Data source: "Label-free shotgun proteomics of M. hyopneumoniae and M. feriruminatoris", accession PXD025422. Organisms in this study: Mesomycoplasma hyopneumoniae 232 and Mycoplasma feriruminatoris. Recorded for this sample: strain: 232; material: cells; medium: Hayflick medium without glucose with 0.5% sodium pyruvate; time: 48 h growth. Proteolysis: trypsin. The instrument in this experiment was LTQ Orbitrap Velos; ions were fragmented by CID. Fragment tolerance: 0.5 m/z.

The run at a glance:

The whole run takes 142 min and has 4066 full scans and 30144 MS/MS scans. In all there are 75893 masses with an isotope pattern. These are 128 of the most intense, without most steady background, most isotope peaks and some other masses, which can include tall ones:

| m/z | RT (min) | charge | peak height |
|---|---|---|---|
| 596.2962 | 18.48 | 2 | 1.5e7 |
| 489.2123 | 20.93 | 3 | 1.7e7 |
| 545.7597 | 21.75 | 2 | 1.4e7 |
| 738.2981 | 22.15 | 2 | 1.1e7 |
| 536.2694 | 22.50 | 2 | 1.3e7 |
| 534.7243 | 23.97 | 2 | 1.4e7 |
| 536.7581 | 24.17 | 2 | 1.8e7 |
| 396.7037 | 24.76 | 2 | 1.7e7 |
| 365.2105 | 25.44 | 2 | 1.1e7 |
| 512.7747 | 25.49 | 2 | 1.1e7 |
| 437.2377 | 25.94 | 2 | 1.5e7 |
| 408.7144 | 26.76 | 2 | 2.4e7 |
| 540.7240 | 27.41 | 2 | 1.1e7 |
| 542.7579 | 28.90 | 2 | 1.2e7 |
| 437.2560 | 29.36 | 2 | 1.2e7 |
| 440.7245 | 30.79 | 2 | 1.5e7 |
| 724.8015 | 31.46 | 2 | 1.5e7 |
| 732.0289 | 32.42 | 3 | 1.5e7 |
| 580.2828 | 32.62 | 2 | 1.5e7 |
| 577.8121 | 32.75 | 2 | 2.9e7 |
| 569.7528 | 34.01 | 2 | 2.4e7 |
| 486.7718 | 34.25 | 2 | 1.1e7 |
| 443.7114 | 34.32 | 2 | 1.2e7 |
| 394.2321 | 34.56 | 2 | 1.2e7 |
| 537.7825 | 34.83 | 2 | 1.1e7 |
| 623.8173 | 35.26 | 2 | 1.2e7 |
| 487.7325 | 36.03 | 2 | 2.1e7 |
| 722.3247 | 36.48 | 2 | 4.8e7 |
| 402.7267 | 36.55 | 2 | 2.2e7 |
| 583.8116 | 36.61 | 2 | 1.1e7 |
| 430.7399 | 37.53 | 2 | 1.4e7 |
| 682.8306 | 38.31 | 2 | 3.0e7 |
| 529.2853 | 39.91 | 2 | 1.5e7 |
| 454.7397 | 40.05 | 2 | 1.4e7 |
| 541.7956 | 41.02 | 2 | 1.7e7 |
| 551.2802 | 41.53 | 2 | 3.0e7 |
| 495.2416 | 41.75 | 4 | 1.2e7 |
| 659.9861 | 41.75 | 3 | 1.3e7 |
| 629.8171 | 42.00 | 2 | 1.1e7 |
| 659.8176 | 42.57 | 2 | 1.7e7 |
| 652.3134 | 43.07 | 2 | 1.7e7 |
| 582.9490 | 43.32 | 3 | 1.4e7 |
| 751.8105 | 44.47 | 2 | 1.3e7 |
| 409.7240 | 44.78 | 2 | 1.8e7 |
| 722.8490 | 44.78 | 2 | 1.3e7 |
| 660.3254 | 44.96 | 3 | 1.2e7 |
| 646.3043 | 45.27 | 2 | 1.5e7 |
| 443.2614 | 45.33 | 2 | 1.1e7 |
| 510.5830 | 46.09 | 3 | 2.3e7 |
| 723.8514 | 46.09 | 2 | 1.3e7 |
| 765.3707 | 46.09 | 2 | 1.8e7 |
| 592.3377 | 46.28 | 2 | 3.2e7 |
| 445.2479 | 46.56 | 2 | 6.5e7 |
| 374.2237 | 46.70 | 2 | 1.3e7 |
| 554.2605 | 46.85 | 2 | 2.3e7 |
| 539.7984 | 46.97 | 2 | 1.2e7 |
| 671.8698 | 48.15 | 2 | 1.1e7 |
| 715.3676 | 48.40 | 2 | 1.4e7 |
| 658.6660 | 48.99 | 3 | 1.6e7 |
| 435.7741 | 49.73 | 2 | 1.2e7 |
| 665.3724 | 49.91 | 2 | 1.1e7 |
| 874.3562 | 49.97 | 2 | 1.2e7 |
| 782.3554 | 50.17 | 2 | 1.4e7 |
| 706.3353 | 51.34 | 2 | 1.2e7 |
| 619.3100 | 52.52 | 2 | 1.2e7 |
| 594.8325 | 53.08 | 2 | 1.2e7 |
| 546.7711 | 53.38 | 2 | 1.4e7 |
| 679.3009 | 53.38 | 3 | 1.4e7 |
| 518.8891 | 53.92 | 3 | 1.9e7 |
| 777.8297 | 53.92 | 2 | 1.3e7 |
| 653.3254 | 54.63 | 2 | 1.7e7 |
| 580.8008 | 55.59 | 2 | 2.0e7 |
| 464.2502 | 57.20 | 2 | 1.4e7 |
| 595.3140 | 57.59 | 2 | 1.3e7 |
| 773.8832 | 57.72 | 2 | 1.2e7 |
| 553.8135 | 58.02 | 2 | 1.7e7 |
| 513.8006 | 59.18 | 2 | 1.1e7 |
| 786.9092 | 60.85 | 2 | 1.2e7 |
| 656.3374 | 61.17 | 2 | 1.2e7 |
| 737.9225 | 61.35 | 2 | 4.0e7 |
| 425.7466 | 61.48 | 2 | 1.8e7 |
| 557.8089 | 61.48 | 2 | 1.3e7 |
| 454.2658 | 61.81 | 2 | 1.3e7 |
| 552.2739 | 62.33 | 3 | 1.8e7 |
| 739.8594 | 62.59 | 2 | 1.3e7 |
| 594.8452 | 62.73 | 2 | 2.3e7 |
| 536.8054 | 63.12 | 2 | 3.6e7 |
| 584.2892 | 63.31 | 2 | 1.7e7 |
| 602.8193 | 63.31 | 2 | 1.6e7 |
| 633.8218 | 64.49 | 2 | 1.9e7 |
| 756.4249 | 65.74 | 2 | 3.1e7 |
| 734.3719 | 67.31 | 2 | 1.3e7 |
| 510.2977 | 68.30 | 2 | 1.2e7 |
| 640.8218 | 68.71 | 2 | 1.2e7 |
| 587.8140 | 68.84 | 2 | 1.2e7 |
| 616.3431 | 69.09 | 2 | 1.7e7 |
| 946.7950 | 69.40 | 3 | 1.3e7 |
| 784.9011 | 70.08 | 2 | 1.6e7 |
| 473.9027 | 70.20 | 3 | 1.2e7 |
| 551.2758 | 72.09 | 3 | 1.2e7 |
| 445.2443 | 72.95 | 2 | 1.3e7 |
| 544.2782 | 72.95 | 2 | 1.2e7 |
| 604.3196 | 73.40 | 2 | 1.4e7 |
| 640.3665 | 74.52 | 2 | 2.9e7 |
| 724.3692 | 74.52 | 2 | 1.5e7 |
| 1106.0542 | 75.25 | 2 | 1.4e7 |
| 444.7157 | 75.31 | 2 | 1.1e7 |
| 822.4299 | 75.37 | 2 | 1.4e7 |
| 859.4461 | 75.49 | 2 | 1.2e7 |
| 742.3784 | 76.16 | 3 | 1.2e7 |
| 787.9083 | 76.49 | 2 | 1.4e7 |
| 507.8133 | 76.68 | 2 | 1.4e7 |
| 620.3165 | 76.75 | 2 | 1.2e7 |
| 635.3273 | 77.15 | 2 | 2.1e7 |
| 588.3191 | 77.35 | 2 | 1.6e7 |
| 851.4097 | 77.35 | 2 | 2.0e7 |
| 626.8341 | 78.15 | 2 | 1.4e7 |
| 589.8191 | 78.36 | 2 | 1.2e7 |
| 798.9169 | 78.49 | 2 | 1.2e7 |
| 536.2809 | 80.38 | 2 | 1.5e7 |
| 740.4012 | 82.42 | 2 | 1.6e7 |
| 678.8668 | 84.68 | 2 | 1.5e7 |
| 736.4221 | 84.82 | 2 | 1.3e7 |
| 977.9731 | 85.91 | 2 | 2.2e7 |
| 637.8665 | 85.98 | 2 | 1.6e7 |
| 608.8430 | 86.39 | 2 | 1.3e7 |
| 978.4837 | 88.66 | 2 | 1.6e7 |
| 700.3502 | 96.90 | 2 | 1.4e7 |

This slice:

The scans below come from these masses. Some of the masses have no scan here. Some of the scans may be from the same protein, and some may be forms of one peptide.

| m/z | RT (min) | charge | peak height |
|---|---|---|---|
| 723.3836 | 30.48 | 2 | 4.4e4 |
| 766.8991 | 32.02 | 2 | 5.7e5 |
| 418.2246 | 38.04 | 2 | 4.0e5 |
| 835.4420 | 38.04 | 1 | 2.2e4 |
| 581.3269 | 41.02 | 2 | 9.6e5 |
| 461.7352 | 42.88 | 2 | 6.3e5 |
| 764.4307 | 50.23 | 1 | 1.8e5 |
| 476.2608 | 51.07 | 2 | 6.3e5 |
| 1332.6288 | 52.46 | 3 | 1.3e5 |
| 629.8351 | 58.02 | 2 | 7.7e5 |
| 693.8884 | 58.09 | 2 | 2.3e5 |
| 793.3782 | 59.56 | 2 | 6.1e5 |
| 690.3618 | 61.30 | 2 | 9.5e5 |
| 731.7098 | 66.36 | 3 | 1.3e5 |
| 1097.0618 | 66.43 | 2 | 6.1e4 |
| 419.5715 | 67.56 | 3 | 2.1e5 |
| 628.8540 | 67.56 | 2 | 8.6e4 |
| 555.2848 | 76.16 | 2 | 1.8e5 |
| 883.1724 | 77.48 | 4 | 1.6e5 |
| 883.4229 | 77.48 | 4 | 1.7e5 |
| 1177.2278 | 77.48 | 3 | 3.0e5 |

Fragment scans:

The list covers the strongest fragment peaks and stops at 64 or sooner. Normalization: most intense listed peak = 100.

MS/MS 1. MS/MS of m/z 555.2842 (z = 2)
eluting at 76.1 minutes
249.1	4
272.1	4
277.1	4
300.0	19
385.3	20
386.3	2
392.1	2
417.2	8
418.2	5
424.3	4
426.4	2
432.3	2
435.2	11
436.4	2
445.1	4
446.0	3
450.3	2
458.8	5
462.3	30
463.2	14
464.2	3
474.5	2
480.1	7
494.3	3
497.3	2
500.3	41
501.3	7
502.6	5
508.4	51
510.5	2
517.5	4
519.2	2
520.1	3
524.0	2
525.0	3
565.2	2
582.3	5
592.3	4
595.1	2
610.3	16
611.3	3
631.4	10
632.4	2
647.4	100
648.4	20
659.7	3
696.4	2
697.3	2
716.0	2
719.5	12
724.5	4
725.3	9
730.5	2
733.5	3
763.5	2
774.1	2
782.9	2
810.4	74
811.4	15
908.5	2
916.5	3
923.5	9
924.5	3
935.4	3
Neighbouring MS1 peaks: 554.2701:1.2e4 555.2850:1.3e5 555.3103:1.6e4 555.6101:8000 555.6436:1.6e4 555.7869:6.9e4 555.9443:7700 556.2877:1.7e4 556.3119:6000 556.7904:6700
Sequence: ADIYFDPIR (99%)
Peak labels:
647.4 y5
810.4 y6
500.3 y4
462.3 y7++
648.4 y5 M+1
385.3 y3
300.0 b3
610.3 b5
811.4 y6 M+1
435.2 a4
725.3 b6
923.5 y7
501.3 y4 M+1
582.3 a5
592.3 b5-H2O
272.1 a3
611.3 b5 M+1
924.5 y7 M+1
935.4 b8
386.3 y3 M+1

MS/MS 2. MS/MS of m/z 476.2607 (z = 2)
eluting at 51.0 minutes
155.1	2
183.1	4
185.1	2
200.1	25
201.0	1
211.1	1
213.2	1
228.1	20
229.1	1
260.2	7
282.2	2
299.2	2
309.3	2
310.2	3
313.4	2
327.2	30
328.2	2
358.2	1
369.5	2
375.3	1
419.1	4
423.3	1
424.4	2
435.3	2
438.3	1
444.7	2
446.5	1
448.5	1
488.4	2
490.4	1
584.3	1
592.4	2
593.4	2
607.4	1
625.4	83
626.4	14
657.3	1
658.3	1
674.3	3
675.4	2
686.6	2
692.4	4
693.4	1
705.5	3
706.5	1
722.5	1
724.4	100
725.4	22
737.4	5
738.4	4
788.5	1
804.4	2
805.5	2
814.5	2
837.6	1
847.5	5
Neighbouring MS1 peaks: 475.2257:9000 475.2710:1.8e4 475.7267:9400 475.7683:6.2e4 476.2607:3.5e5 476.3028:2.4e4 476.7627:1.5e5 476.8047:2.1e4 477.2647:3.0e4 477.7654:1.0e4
Sequence: NLVYSDIK (99%)
Peak labels:
724.4 y6
625.4 y5
327.2 b3
200.1 a2
725.4 y6 M+1
228.1 b2
626.4 y5 M+1
260.2 y2
692.4 b6
310.2 b3-NH3
674.3 b6-H2O
805.5 b7
309.3 b3-H2O
693.4 b6 M+1

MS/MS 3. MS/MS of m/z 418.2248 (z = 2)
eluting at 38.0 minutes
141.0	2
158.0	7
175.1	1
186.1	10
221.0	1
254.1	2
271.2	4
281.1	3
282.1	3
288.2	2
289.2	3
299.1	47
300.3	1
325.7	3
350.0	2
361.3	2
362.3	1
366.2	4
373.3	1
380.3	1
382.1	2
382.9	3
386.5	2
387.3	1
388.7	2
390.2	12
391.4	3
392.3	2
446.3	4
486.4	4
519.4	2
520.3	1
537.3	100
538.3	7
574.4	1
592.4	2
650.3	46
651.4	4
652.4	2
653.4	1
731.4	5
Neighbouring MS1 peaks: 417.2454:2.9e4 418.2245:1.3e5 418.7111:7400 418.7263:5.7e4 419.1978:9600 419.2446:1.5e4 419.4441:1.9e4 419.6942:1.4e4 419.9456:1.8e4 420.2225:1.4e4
Sequence: NAIFTNR (99%)
Peak labels:
537.3 y4
299.1 b3
650.3 y5
390.2 y3
186.1 b2
538.3 y4 M+1
651.4 y5 M+1
446.3 b4
282.1 b3-NH3
289.2 y2
325.7 y5++
281.1 b3-H2O

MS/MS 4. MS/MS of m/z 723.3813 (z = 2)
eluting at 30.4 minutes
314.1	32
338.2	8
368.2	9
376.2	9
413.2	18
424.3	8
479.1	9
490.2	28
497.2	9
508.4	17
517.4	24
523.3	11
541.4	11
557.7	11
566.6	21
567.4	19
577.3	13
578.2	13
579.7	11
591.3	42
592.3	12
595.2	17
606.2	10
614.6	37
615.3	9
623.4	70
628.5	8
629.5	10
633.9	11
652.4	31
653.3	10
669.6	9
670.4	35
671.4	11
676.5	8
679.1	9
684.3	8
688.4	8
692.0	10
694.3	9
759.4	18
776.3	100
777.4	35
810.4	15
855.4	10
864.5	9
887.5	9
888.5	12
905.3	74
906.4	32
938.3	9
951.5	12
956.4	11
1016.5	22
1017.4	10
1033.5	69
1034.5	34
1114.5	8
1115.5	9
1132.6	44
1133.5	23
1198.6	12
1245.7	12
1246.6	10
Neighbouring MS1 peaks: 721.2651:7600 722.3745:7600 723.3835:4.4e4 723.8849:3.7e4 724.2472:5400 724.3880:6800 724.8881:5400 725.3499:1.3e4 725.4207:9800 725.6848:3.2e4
Sequence: TVIVQEGQTNQTK (99%)
Peak labels:
776.3 y7
905.3 y8
623.4 y11++
1033.5 y9
1132.6 y10
591.3 y5
670.4 b6
777.4 y7 M+1
1034.5 y9 M+1
314.1 b3
906.4 y8 M+1
652.4 b6-H2O
490.2 y4
517.4 y9++
1133.5 y10 M+1
413.2 b4
592.3 y5 M+1
1198.6 b11
1245.7 y11
956.4 b9
523.3 b5-H2O
541.4 b5
671.4 b6 M+1
1246.6 y11 M+1
855.4 b8
376.2 y3
1114.5 y10-H2O

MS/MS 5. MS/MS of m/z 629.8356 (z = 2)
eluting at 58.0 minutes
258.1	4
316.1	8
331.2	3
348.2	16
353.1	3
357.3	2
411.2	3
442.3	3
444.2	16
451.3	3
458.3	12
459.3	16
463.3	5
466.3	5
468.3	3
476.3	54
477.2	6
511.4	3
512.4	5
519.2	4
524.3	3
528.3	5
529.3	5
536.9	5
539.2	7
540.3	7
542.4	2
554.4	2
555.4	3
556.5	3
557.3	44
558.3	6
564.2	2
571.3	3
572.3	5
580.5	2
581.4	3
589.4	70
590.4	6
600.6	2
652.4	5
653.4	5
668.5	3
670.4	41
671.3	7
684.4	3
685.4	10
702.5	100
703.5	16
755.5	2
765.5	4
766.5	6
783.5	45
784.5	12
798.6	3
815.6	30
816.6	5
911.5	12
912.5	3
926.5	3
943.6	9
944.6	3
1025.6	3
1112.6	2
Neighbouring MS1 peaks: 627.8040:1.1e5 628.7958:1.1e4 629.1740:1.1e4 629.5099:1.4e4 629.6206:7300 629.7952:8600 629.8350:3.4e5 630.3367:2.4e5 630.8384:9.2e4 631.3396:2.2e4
Sequence: DAEQILIQNSK (99%)
Peak labels:
702.5 y6
589.4 y5
476.3 y4
783.5 b7
557.3 b5
670.4 b6
815.6 y7
459.3 y4-NH3
703.5 y6 M+1
444.2 b4
348.2 y3
911.5 b8
458.3 y4-H2O
784.5 b7 M+1
685.4 y6-NH3
943.6 y8
316.1 b3
540.3 b5-NH3
539.2 b5-H2O
671.3 b6 M+1
590.4 y5 M+1
766.5 b7-NH3
558.3 b5 M+1
477.2 y4 M+1
652.4 b6-H2O
816.6 y7 M+1
765.5 b7-H2O
331.2 y3-NH3
1025.6 b9
684.4 y6-H2O
912.5 b8 M+1
944.6 y8 M+1
571.3 y5-H2O
755.5 a7
1112.6 b10

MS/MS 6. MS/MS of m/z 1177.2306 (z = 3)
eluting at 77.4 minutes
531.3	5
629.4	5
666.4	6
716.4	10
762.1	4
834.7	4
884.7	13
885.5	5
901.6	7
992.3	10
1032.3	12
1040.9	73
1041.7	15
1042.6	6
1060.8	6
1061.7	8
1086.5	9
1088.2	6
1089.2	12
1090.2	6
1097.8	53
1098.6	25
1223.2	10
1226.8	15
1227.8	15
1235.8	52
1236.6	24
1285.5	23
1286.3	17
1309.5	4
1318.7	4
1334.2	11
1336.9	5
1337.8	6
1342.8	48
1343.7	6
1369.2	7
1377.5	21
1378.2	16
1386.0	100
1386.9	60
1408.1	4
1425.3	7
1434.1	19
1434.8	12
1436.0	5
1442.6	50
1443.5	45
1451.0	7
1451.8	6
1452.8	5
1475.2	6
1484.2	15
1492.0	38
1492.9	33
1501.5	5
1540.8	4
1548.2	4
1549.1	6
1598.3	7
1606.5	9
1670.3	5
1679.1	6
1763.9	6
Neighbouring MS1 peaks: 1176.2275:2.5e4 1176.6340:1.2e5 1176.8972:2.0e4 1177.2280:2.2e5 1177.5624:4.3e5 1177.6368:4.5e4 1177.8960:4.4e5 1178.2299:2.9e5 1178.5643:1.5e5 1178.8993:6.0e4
Sequence: FATDIVISNVEFNPSQTSGGHNQGQGQGQDLQR (99%)
Peak labels:
1386.0 y26++
1040.9 y20++
1097.8 y21++
1235.8 y23++
1442.6 y27++
1492.0 y28++
1285.5 y24++
1226.8 y23-H2O++
884.7 y17++
716.4 y6
992.3 y19++
1086.5 y10
901.6 y8
531.3 y4
629.4 b6-H2O
762.1 y14++
1318.7 b12-H2O
1548.2 y29++

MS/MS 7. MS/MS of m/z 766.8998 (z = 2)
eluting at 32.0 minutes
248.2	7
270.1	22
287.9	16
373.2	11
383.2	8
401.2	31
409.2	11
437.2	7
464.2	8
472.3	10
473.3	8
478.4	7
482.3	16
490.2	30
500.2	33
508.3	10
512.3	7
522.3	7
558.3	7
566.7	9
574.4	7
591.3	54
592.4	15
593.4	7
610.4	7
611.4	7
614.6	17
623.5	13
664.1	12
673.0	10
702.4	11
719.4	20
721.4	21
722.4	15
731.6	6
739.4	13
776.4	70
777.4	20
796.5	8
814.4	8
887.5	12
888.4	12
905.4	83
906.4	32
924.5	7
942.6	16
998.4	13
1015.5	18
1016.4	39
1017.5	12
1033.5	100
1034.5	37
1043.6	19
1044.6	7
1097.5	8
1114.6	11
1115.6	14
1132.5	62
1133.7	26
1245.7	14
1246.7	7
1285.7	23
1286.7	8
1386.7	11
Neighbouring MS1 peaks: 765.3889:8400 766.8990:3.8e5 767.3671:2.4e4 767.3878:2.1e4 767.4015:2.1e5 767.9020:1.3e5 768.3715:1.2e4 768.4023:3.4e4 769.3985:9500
Relative to scan 4, the neutral mass is about 87.04 Da heavier. The peaks in common include that scan's y4, y5, y7, y8, y9, y10, y11 and y11++. Shifted by that mass: scan 4's b3 to 401.2 (b4 here), b4 to 500.2 (b5 here), b8 to 942.6 (b9 here), b9 to 1043.6 (b10 here), b11 to 1285.7 (b12 here).
Sequence: STVIVQEGQTNQTK (99%)
Peak labels:
1033.5 y9
905.4 y8
776.4 y7
1132.5 y10
591.3 y5
1016.4 y9-NH3
1034.5 y9 M+1
500.2 b5
906.4 y8 M+1
401.2 b4
490.2 y4
1133.7 y10 M+1
1285.7 b12
270.1 b3-H2O
719.4 y6
777.4 y7 M+1
1043.6 b10
1015.5 y9-H2O or a10
482.3 b5-H2O
942.6 b9
592.4 y5 M+1
1115.6 y10-NH3
1245.7 y11
623.5 y11++
739.4 b7-H2O
1017.5 y9-NH3 M+1
887.5 y8-H2O
373.2 a4
1386.7 b13
1114.6 y10-H2O
702.4 y6-NH3
673.0 y12++
472.3 y4-H2O or a5
566.7 y10++
1286.7 b12 M+1
814.4 b8
796.5 b8-H2O
383.2 b4-H2O
610.4 b6-H2O
924.5 b9-H2O
1044.6 b10 M+1
1246.7 y11 M+1
248.2 y2
574.4 y5-NH3

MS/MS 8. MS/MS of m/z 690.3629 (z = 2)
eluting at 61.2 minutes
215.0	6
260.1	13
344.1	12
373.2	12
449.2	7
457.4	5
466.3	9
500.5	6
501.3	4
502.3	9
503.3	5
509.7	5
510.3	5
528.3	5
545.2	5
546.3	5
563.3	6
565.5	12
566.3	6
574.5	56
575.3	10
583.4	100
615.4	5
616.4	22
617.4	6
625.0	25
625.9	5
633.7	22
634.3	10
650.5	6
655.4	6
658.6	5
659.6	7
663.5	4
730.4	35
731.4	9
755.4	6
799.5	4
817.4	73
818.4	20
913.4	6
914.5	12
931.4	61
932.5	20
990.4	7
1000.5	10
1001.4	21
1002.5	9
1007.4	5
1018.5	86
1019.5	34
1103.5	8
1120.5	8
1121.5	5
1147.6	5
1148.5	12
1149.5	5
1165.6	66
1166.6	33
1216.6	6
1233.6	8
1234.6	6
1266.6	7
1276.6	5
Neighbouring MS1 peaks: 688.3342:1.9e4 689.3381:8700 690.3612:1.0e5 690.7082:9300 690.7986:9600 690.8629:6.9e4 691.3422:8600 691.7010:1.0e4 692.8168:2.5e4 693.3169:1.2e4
Sequence: ITFSNSNNEILK (99%)
Peak labels:
583.4 y10++
1018.5 y9
817.4 y7
1165.6 y10
931.4 y8
730.4 y6
1019.5 y9 M+1
1166.6 y10 M+1
625.0 y11-H2O++
616.4 y5
1001.4 y9-NH3
932.5 y8 M+1
818.4 y7 M+1
260.1 y2
1148.5 y10-NH3
344.1 b3-H2O
373.2 y3
914.5 y8-NH3
1000.5 y9-H2O
502.3 y4
466.3 y8++
1002.5 y9-NH3 M+1
731.4 y6 M+1
1120.5 b10
1233.6 b11
1103.5 b10-NH3
449.2 b4
990.4 b9-NH3
1266.6 y11
617.4 y5 M+1
563.3 b5
1216.6 b11-NH3
1234.6 b11 M+1
913.4 y8-H2O
215.0 b2
1147.6 y10-H2O
1149.5 y10-NH3 M+1
545.2 b5-H2O
509.7 y9++
1007.4 b9
1121.5 b10 M+1
799.5 y7-H2O

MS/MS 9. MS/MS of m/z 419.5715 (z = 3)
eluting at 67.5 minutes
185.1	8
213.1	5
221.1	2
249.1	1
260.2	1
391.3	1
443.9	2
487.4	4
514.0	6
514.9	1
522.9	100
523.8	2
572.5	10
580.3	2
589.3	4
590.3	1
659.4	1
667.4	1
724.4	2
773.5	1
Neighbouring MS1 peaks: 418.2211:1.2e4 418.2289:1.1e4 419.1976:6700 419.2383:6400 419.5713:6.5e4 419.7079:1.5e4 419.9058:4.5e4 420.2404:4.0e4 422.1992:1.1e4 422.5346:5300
Sequence: LVASLNFDHLK (99%)
Peak labels:
522.9 y9++
572.5 y10++
185.1 a2
514.0 y9-H2O++
213.1 b2
487.4 y8++
580.3 b6-H2O
443.9 y7++
773.5 y6
659.4 y5

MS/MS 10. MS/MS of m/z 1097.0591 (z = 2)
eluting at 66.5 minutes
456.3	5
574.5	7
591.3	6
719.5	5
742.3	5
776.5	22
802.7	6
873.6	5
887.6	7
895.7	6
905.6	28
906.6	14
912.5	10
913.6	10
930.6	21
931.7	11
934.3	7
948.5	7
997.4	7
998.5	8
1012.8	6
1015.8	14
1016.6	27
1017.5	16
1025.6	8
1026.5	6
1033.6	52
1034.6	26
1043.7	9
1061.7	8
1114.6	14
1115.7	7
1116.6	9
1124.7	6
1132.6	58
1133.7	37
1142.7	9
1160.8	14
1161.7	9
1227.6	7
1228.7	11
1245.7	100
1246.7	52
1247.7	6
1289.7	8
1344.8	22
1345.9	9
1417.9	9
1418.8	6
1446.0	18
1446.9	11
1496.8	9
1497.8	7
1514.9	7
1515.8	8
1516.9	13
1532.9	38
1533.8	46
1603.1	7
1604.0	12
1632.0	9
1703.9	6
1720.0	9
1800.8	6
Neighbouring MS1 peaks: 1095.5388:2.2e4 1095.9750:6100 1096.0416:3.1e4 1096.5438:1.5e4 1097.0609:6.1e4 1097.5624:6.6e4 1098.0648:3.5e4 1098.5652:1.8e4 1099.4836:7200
Relative to scan 7, this peptide measures about 660.32 Da heavier. The peaks in common include scan 7's y5, y6, y7, y8, y9, y10 and y11. Shifted by that mass: that scan's b4 to 1061.7 (b10 here), b5 to 1160.8 (b11 here), b9 to 1603.1 (b15 here), b10 to 1703.9 (b16 here).
Sequence: AQFQSVSTVIVQEGQTNQTK (99%)
Peak labels:
1245.7 y11
1132.6 y10
1246.7 y11 M+1
1033.6 y9
1532.9 y14
1133.7 y10 M+1
905.6 y8
1016.6 y9-NH3
1034.6 y9 M+1
776.5 y7
1344.8 y12
930.6 b9-H2O
1446.0 y13
1017.5 y9-NH3 M+1
1114.6 y10-H2O
906.6 y8 M+1
1160.8 b11
1228.7 y11-NH3
931.7 b9-H2O M+1
1446.9 y13 M+1
1345.9 y12 M+1
1142.7 b11-H2O
1417.9 b13
1632.0 y15
1161.7 b11 M+1
1043.7 b10-H2O
1515.8 y14-NH3
1061.7 b10
948.5 b9
574.5 y5-NH3
887.6 y8-H2O
1603.1 b15
1514.9 y14-H2O
1227.6 y11-H2O
1703.9 b16
591.3 y5
1418.8 b13 M+1
719.5 y6

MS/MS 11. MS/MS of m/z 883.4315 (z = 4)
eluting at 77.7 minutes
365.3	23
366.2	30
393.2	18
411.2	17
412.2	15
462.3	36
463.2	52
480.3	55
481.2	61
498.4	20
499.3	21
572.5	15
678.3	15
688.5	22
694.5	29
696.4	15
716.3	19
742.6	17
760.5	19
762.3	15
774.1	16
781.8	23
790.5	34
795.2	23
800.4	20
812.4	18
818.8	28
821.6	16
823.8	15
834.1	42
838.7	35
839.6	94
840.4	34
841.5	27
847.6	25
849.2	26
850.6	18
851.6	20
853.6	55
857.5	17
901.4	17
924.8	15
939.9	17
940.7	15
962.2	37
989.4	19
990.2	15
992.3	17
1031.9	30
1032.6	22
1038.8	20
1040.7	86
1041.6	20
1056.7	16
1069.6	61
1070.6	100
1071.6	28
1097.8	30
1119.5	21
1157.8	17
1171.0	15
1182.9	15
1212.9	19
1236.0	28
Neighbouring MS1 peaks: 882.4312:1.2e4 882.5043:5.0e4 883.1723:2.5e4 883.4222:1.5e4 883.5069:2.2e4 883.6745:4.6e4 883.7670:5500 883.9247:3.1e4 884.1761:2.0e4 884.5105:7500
Sequence: FATDIVISNVEFNPSQTSGGHNQGQGQGQDLQR selected as M+1 (65%); else FATDIVISN(+0.98)VEFNPSQTSGGHNQGQGQGQDLQR (5%); else FATDIVISNVEFNPSQTSGGHN(+0.98)QGQGQGQDLQR (5%)
Peak labels (best match):
1040.7 y20++
834.1 y16++
962.2 y27+++
790.5 y15++
1097.8 y21++
1236.0 y23++
847.6 b8
760.5 b7
716.3 y6
901.4 y8
992.3 y19++
1171.0 y22++

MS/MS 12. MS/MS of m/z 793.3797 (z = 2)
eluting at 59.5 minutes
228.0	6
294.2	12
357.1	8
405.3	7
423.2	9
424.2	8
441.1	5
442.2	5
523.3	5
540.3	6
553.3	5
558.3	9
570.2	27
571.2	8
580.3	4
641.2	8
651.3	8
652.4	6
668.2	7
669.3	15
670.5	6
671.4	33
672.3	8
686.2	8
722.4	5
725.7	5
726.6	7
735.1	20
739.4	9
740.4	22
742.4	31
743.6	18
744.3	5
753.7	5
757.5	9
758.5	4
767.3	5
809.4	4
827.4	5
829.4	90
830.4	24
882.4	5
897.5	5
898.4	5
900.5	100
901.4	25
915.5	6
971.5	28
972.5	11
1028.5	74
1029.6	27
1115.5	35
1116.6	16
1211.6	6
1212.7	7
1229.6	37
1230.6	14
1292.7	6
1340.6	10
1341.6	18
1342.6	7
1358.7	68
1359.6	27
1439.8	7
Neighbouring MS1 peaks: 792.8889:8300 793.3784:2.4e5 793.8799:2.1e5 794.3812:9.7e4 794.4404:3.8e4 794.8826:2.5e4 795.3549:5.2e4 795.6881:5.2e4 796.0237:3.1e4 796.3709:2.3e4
Sequence: VQENSGAASATFEFK (99%)
Peak labels:
900.5 y8
829.4 y7
1028.5 y10
1358.7 y13
1229.6 y12
1115.5 y11
671.4 y5
742.4 y6
971.5 y9
1029.6 y10 M+1
1359.6 y13 M+1
570.2 y4
901.4 y8 M+1
830.4 y7 M+1
740.4 b8-NH3
735.1 y14-H2O++
1341.6 y13-NH3
1116.6 y11 M+1
669.3 b7-NH3
1230.6 y12 M+1
294.2 y2
972.5 y9 M+1
1340.6 y13-H2O
757.5 b8
423.2 y3
558.3 b5 or y11++
739.4 b8-H2O
571.2 y4 M+1
672.3 y5 M+1
686.2 b7
357.1 b3
405.3 y3-H2O
668.2 b7-H2O
1342.6 y13-NH3 M+1
228.0 b2
540.3 b5-H2O
915.5 b10
1292.7 b13
1211.6 y12-H2O
898.4 b10-NH3
897.5 b10-H2O
882.4 y8-H2O
827.4 b9-NH3
553.3 y4-NH3
758.5 b8 M+1

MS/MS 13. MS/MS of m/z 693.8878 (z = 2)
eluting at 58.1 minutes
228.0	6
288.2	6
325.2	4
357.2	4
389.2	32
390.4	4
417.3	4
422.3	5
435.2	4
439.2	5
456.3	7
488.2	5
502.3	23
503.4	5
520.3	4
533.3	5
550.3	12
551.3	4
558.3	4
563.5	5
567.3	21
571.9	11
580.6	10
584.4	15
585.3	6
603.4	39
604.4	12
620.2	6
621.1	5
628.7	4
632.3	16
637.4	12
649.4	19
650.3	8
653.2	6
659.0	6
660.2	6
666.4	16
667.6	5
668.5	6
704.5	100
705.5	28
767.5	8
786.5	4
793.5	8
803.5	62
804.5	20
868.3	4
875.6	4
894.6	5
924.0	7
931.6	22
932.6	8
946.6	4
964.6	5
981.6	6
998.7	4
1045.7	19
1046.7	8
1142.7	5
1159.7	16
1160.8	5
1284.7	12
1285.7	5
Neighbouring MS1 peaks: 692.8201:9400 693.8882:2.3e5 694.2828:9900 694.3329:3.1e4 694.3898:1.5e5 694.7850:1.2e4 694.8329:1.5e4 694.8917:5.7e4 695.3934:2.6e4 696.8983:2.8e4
Sequence: LNNNQVTTLTLR (99%)
Peak labels:
704.5 y6
803.5 y7
603.4 y5
389.2 y3
705.5 y6 M+1
502.3 y4
931.6 y8
567.3 b5-NH3
804.5 y7 M+1
1045.7 y9
1159.7 y10
666.4 b6-NH3
584.4 b5
604.4 y5 M+1
637.4 y11++
580.6 y10++
932.6 y8 M+1
1046.7 y9 M+1
456.3 b4
981.6 b9-NH3
288.2 y2
1160.8 y10 M+1
1142.7 y10-NH3
439.2 b4-NH3
503.4 y4 M+1
786.5 y7-NH3
390.4 y3 M+1
325.2 b3-NH3
998.7 b9

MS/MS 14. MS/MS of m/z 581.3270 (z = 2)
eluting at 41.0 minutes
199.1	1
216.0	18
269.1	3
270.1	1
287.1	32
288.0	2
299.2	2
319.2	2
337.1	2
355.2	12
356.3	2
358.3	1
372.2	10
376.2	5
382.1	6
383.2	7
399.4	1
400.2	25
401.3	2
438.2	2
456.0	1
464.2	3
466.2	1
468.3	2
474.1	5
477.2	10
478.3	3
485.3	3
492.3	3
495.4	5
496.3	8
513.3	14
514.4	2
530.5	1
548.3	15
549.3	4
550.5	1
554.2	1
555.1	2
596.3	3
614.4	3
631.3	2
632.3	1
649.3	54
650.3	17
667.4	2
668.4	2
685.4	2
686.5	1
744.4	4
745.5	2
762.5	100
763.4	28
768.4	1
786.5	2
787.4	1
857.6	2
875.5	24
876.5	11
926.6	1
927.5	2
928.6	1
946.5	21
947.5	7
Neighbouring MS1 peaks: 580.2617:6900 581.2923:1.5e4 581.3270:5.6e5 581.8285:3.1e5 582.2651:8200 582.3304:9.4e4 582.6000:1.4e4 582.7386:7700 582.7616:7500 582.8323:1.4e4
Sequence: TNAIITATGTAK (99%)
Peak labels:
762.5 y8
649.3 y7
287.1 b3
763.4 y8 M+1
400.2 b4
875.5 y9
946.5 y10
216.0 b2
650.3 y7 M+1
548.3 y6
513.3 b5
876.5 y9 M+1
372.2 a4
477.2 y5
496.3 b5-NH3
947.5 y10 M+1
383.2 b4-NH3
382.1 b4-H2O
495.4 b5-H2O
376.2 y4
744.4 y8-H2O
549.3 y6 M+1
485.3 a5
614.4 b6
596.3 b6-H2O
478.3 y5 M+1
269.1 b3-H2O
685.4 b7
401.3 b4 M+1
745.5 y8-H2O M+1
668.4 b7-NH3
667.4 b7-H2O
631.3 y7-H2O
514.4 b5 M+1
786.5 b8
686.5 b7 M+1
787.4 b8 M+1

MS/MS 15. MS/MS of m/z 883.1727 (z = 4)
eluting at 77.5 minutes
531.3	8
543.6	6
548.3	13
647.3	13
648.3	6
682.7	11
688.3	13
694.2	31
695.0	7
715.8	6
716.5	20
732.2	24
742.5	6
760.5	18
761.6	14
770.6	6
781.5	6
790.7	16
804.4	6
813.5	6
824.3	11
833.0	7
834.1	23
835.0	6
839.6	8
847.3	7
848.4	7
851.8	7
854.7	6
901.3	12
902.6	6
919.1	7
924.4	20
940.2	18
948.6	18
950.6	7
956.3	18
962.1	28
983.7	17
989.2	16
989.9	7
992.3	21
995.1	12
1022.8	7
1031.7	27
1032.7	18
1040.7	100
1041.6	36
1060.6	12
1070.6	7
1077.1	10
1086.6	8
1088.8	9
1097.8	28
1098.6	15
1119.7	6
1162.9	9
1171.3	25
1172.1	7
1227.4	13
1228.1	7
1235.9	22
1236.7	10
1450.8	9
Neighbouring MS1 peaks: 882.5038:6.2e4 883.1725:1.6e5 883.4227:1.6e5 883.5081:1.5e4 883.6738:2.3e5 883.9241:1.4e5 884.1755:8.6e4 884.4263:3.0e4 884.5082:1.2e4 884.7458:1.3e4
Same neutral mass as scan 6, in a different charge state and at about the same time. Shared peaks include that scan's y4, y6, y8, y10, y19++, y20++, y21++ and y23++.
Sequence: FATDIVISNVEFNPSQTSGGHNQGQGQGQDLQR (99%)
Peak labels:
1040.7 y20++
694.2 y20+++
1097.8 y21++
962.1 y27+++
1031.7 y20-H2O++
1171.3 y22++
732.2 y21+++
834.1 y16++
1235.9 y23++
992.3 y19++
924.4 y26+++
716.5 y6
760.5 b7
948.6 y18++
647.3 b6
548.3 b5
901.3 y8
1060.6 b10
995.1 y28+++
824.3 y23+++
1450.8 b13
531.3 y4
1086.6 y10
847.3 b8
648.3 b6 M+1
742.5 b7-H2O

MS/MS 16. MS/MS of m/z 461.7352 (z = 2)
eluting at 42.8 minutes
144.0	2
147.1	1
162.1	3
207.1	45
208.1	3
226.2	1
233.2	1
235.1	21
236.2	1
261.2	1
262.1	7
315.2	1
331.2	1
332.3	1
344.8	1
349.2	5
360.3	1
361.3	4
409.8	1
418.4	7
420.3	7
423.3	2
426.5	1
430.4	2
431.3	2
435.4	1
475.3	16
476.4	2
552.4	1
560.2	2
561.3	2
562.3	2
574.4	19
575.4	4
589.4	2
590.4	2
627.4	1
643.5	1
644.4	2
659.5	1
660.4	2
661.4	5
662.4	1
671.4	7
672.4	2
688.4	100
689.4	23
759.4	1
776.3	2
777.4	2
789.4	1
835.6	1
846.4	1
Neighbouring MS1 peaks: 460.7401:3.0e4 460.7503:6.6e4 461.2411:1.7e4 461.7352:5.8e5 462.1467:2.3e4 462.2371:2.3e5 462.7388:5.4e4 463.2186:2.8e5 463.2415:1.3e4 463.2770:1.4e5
Sequence: SFNVNVDK (99%)
Peak labels:
688.4 y6
207.1 a2
689.4 y6 M+1
235.1 b2
574.4 y5
475.3 y4
671.4 y6-NH3
262.1 y2
420.3 a4
418.4 y7++
349.2 b3
661.4 b6
575.4 y5 M+1
361.3 y3
476.4 y4 M+1
644.4 b6-NH3
562.3 b5
776.3 b7
672.4 y6-NH3 M+1
662.4 b6 M+1

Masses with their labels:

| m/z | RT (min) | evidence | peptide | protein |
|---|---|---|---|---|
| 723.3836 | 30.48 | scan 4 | TVIVQEGQTNQTK | mhp447 |
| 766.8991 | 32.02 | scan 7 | STVIVQEGQTNQTK | mhp447 |
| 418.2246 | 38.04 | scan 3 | NAIFTNR | mhp447 |
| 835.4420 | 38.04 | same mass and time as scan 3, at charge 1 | NAIFTNR | mhp447 |
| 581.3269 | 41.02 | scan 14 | TNAIITATGTAK | mhp447 |
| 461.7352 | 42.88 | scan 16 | SFNVNVDK | mhp447 |
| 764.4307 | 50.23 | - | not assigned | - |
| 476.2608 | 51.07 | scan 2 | NLVYSDIK | mhp447 |
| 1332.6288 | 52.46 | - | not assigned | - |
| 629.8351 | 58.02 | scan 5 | DAEQILIQNSK | mhp447 |
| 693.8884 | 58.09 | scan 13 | LNNNQVTTLTLR | mhp447 |
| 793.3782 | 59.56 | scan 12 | VQENSGAASATFEFK | mhp447 |
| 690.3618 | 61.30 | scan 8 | ITFSNSNNEILK | mhp447 |
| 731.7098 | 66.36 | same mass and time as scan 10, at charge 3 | AQFQSVSTVIVQEGQTNQTK | mhp447 |
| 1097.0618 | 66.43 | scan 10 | AQFQSVSTVIVQEGQTNQTK | mhp447 |
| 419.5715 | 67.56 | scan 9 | LVASLNFDHLK | mhp447 |
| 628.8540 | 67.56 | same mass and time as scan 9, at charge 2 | LVASLNFDHLK | mhp447 |
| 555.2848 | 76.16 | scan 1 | ADIYFDPIR | mhp447 |
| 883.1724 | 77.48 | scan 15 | FATDIVISNVEFNPSQTSGGHNQGQGQGQDLQR | mhp447 |
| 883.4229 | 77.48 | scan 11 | FATDIVISNVEFNPSQTSGGHNQGQGQGQDLQR selected as M+1 (uncertain) | mhp447, if the peptide is right |
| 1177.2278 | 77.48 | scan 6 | FATDIVISNVEFNPSQTSGGHNQGQGQGQDLQR | mhp447 |

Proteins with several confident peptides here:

- Scans 1, 2, 3, 4, 5, 6, 7, 8, 9, 10, 12, 13, 14, 15 and 16: 14 peptides of DUF1410 domain-containing protein (mhp447, Q600K8, Mesomycoplasma hyopneumoniae). These scans cover residues 1183-1193, 1204-1215, 1262-1269, 1274-1281, 1287-1295, 1316-1335, 1347-1357, 1373-1379, 1420-1452, 1458-1481 and 1495-1509 of its 3969 residues. Scan 11 may belong here too.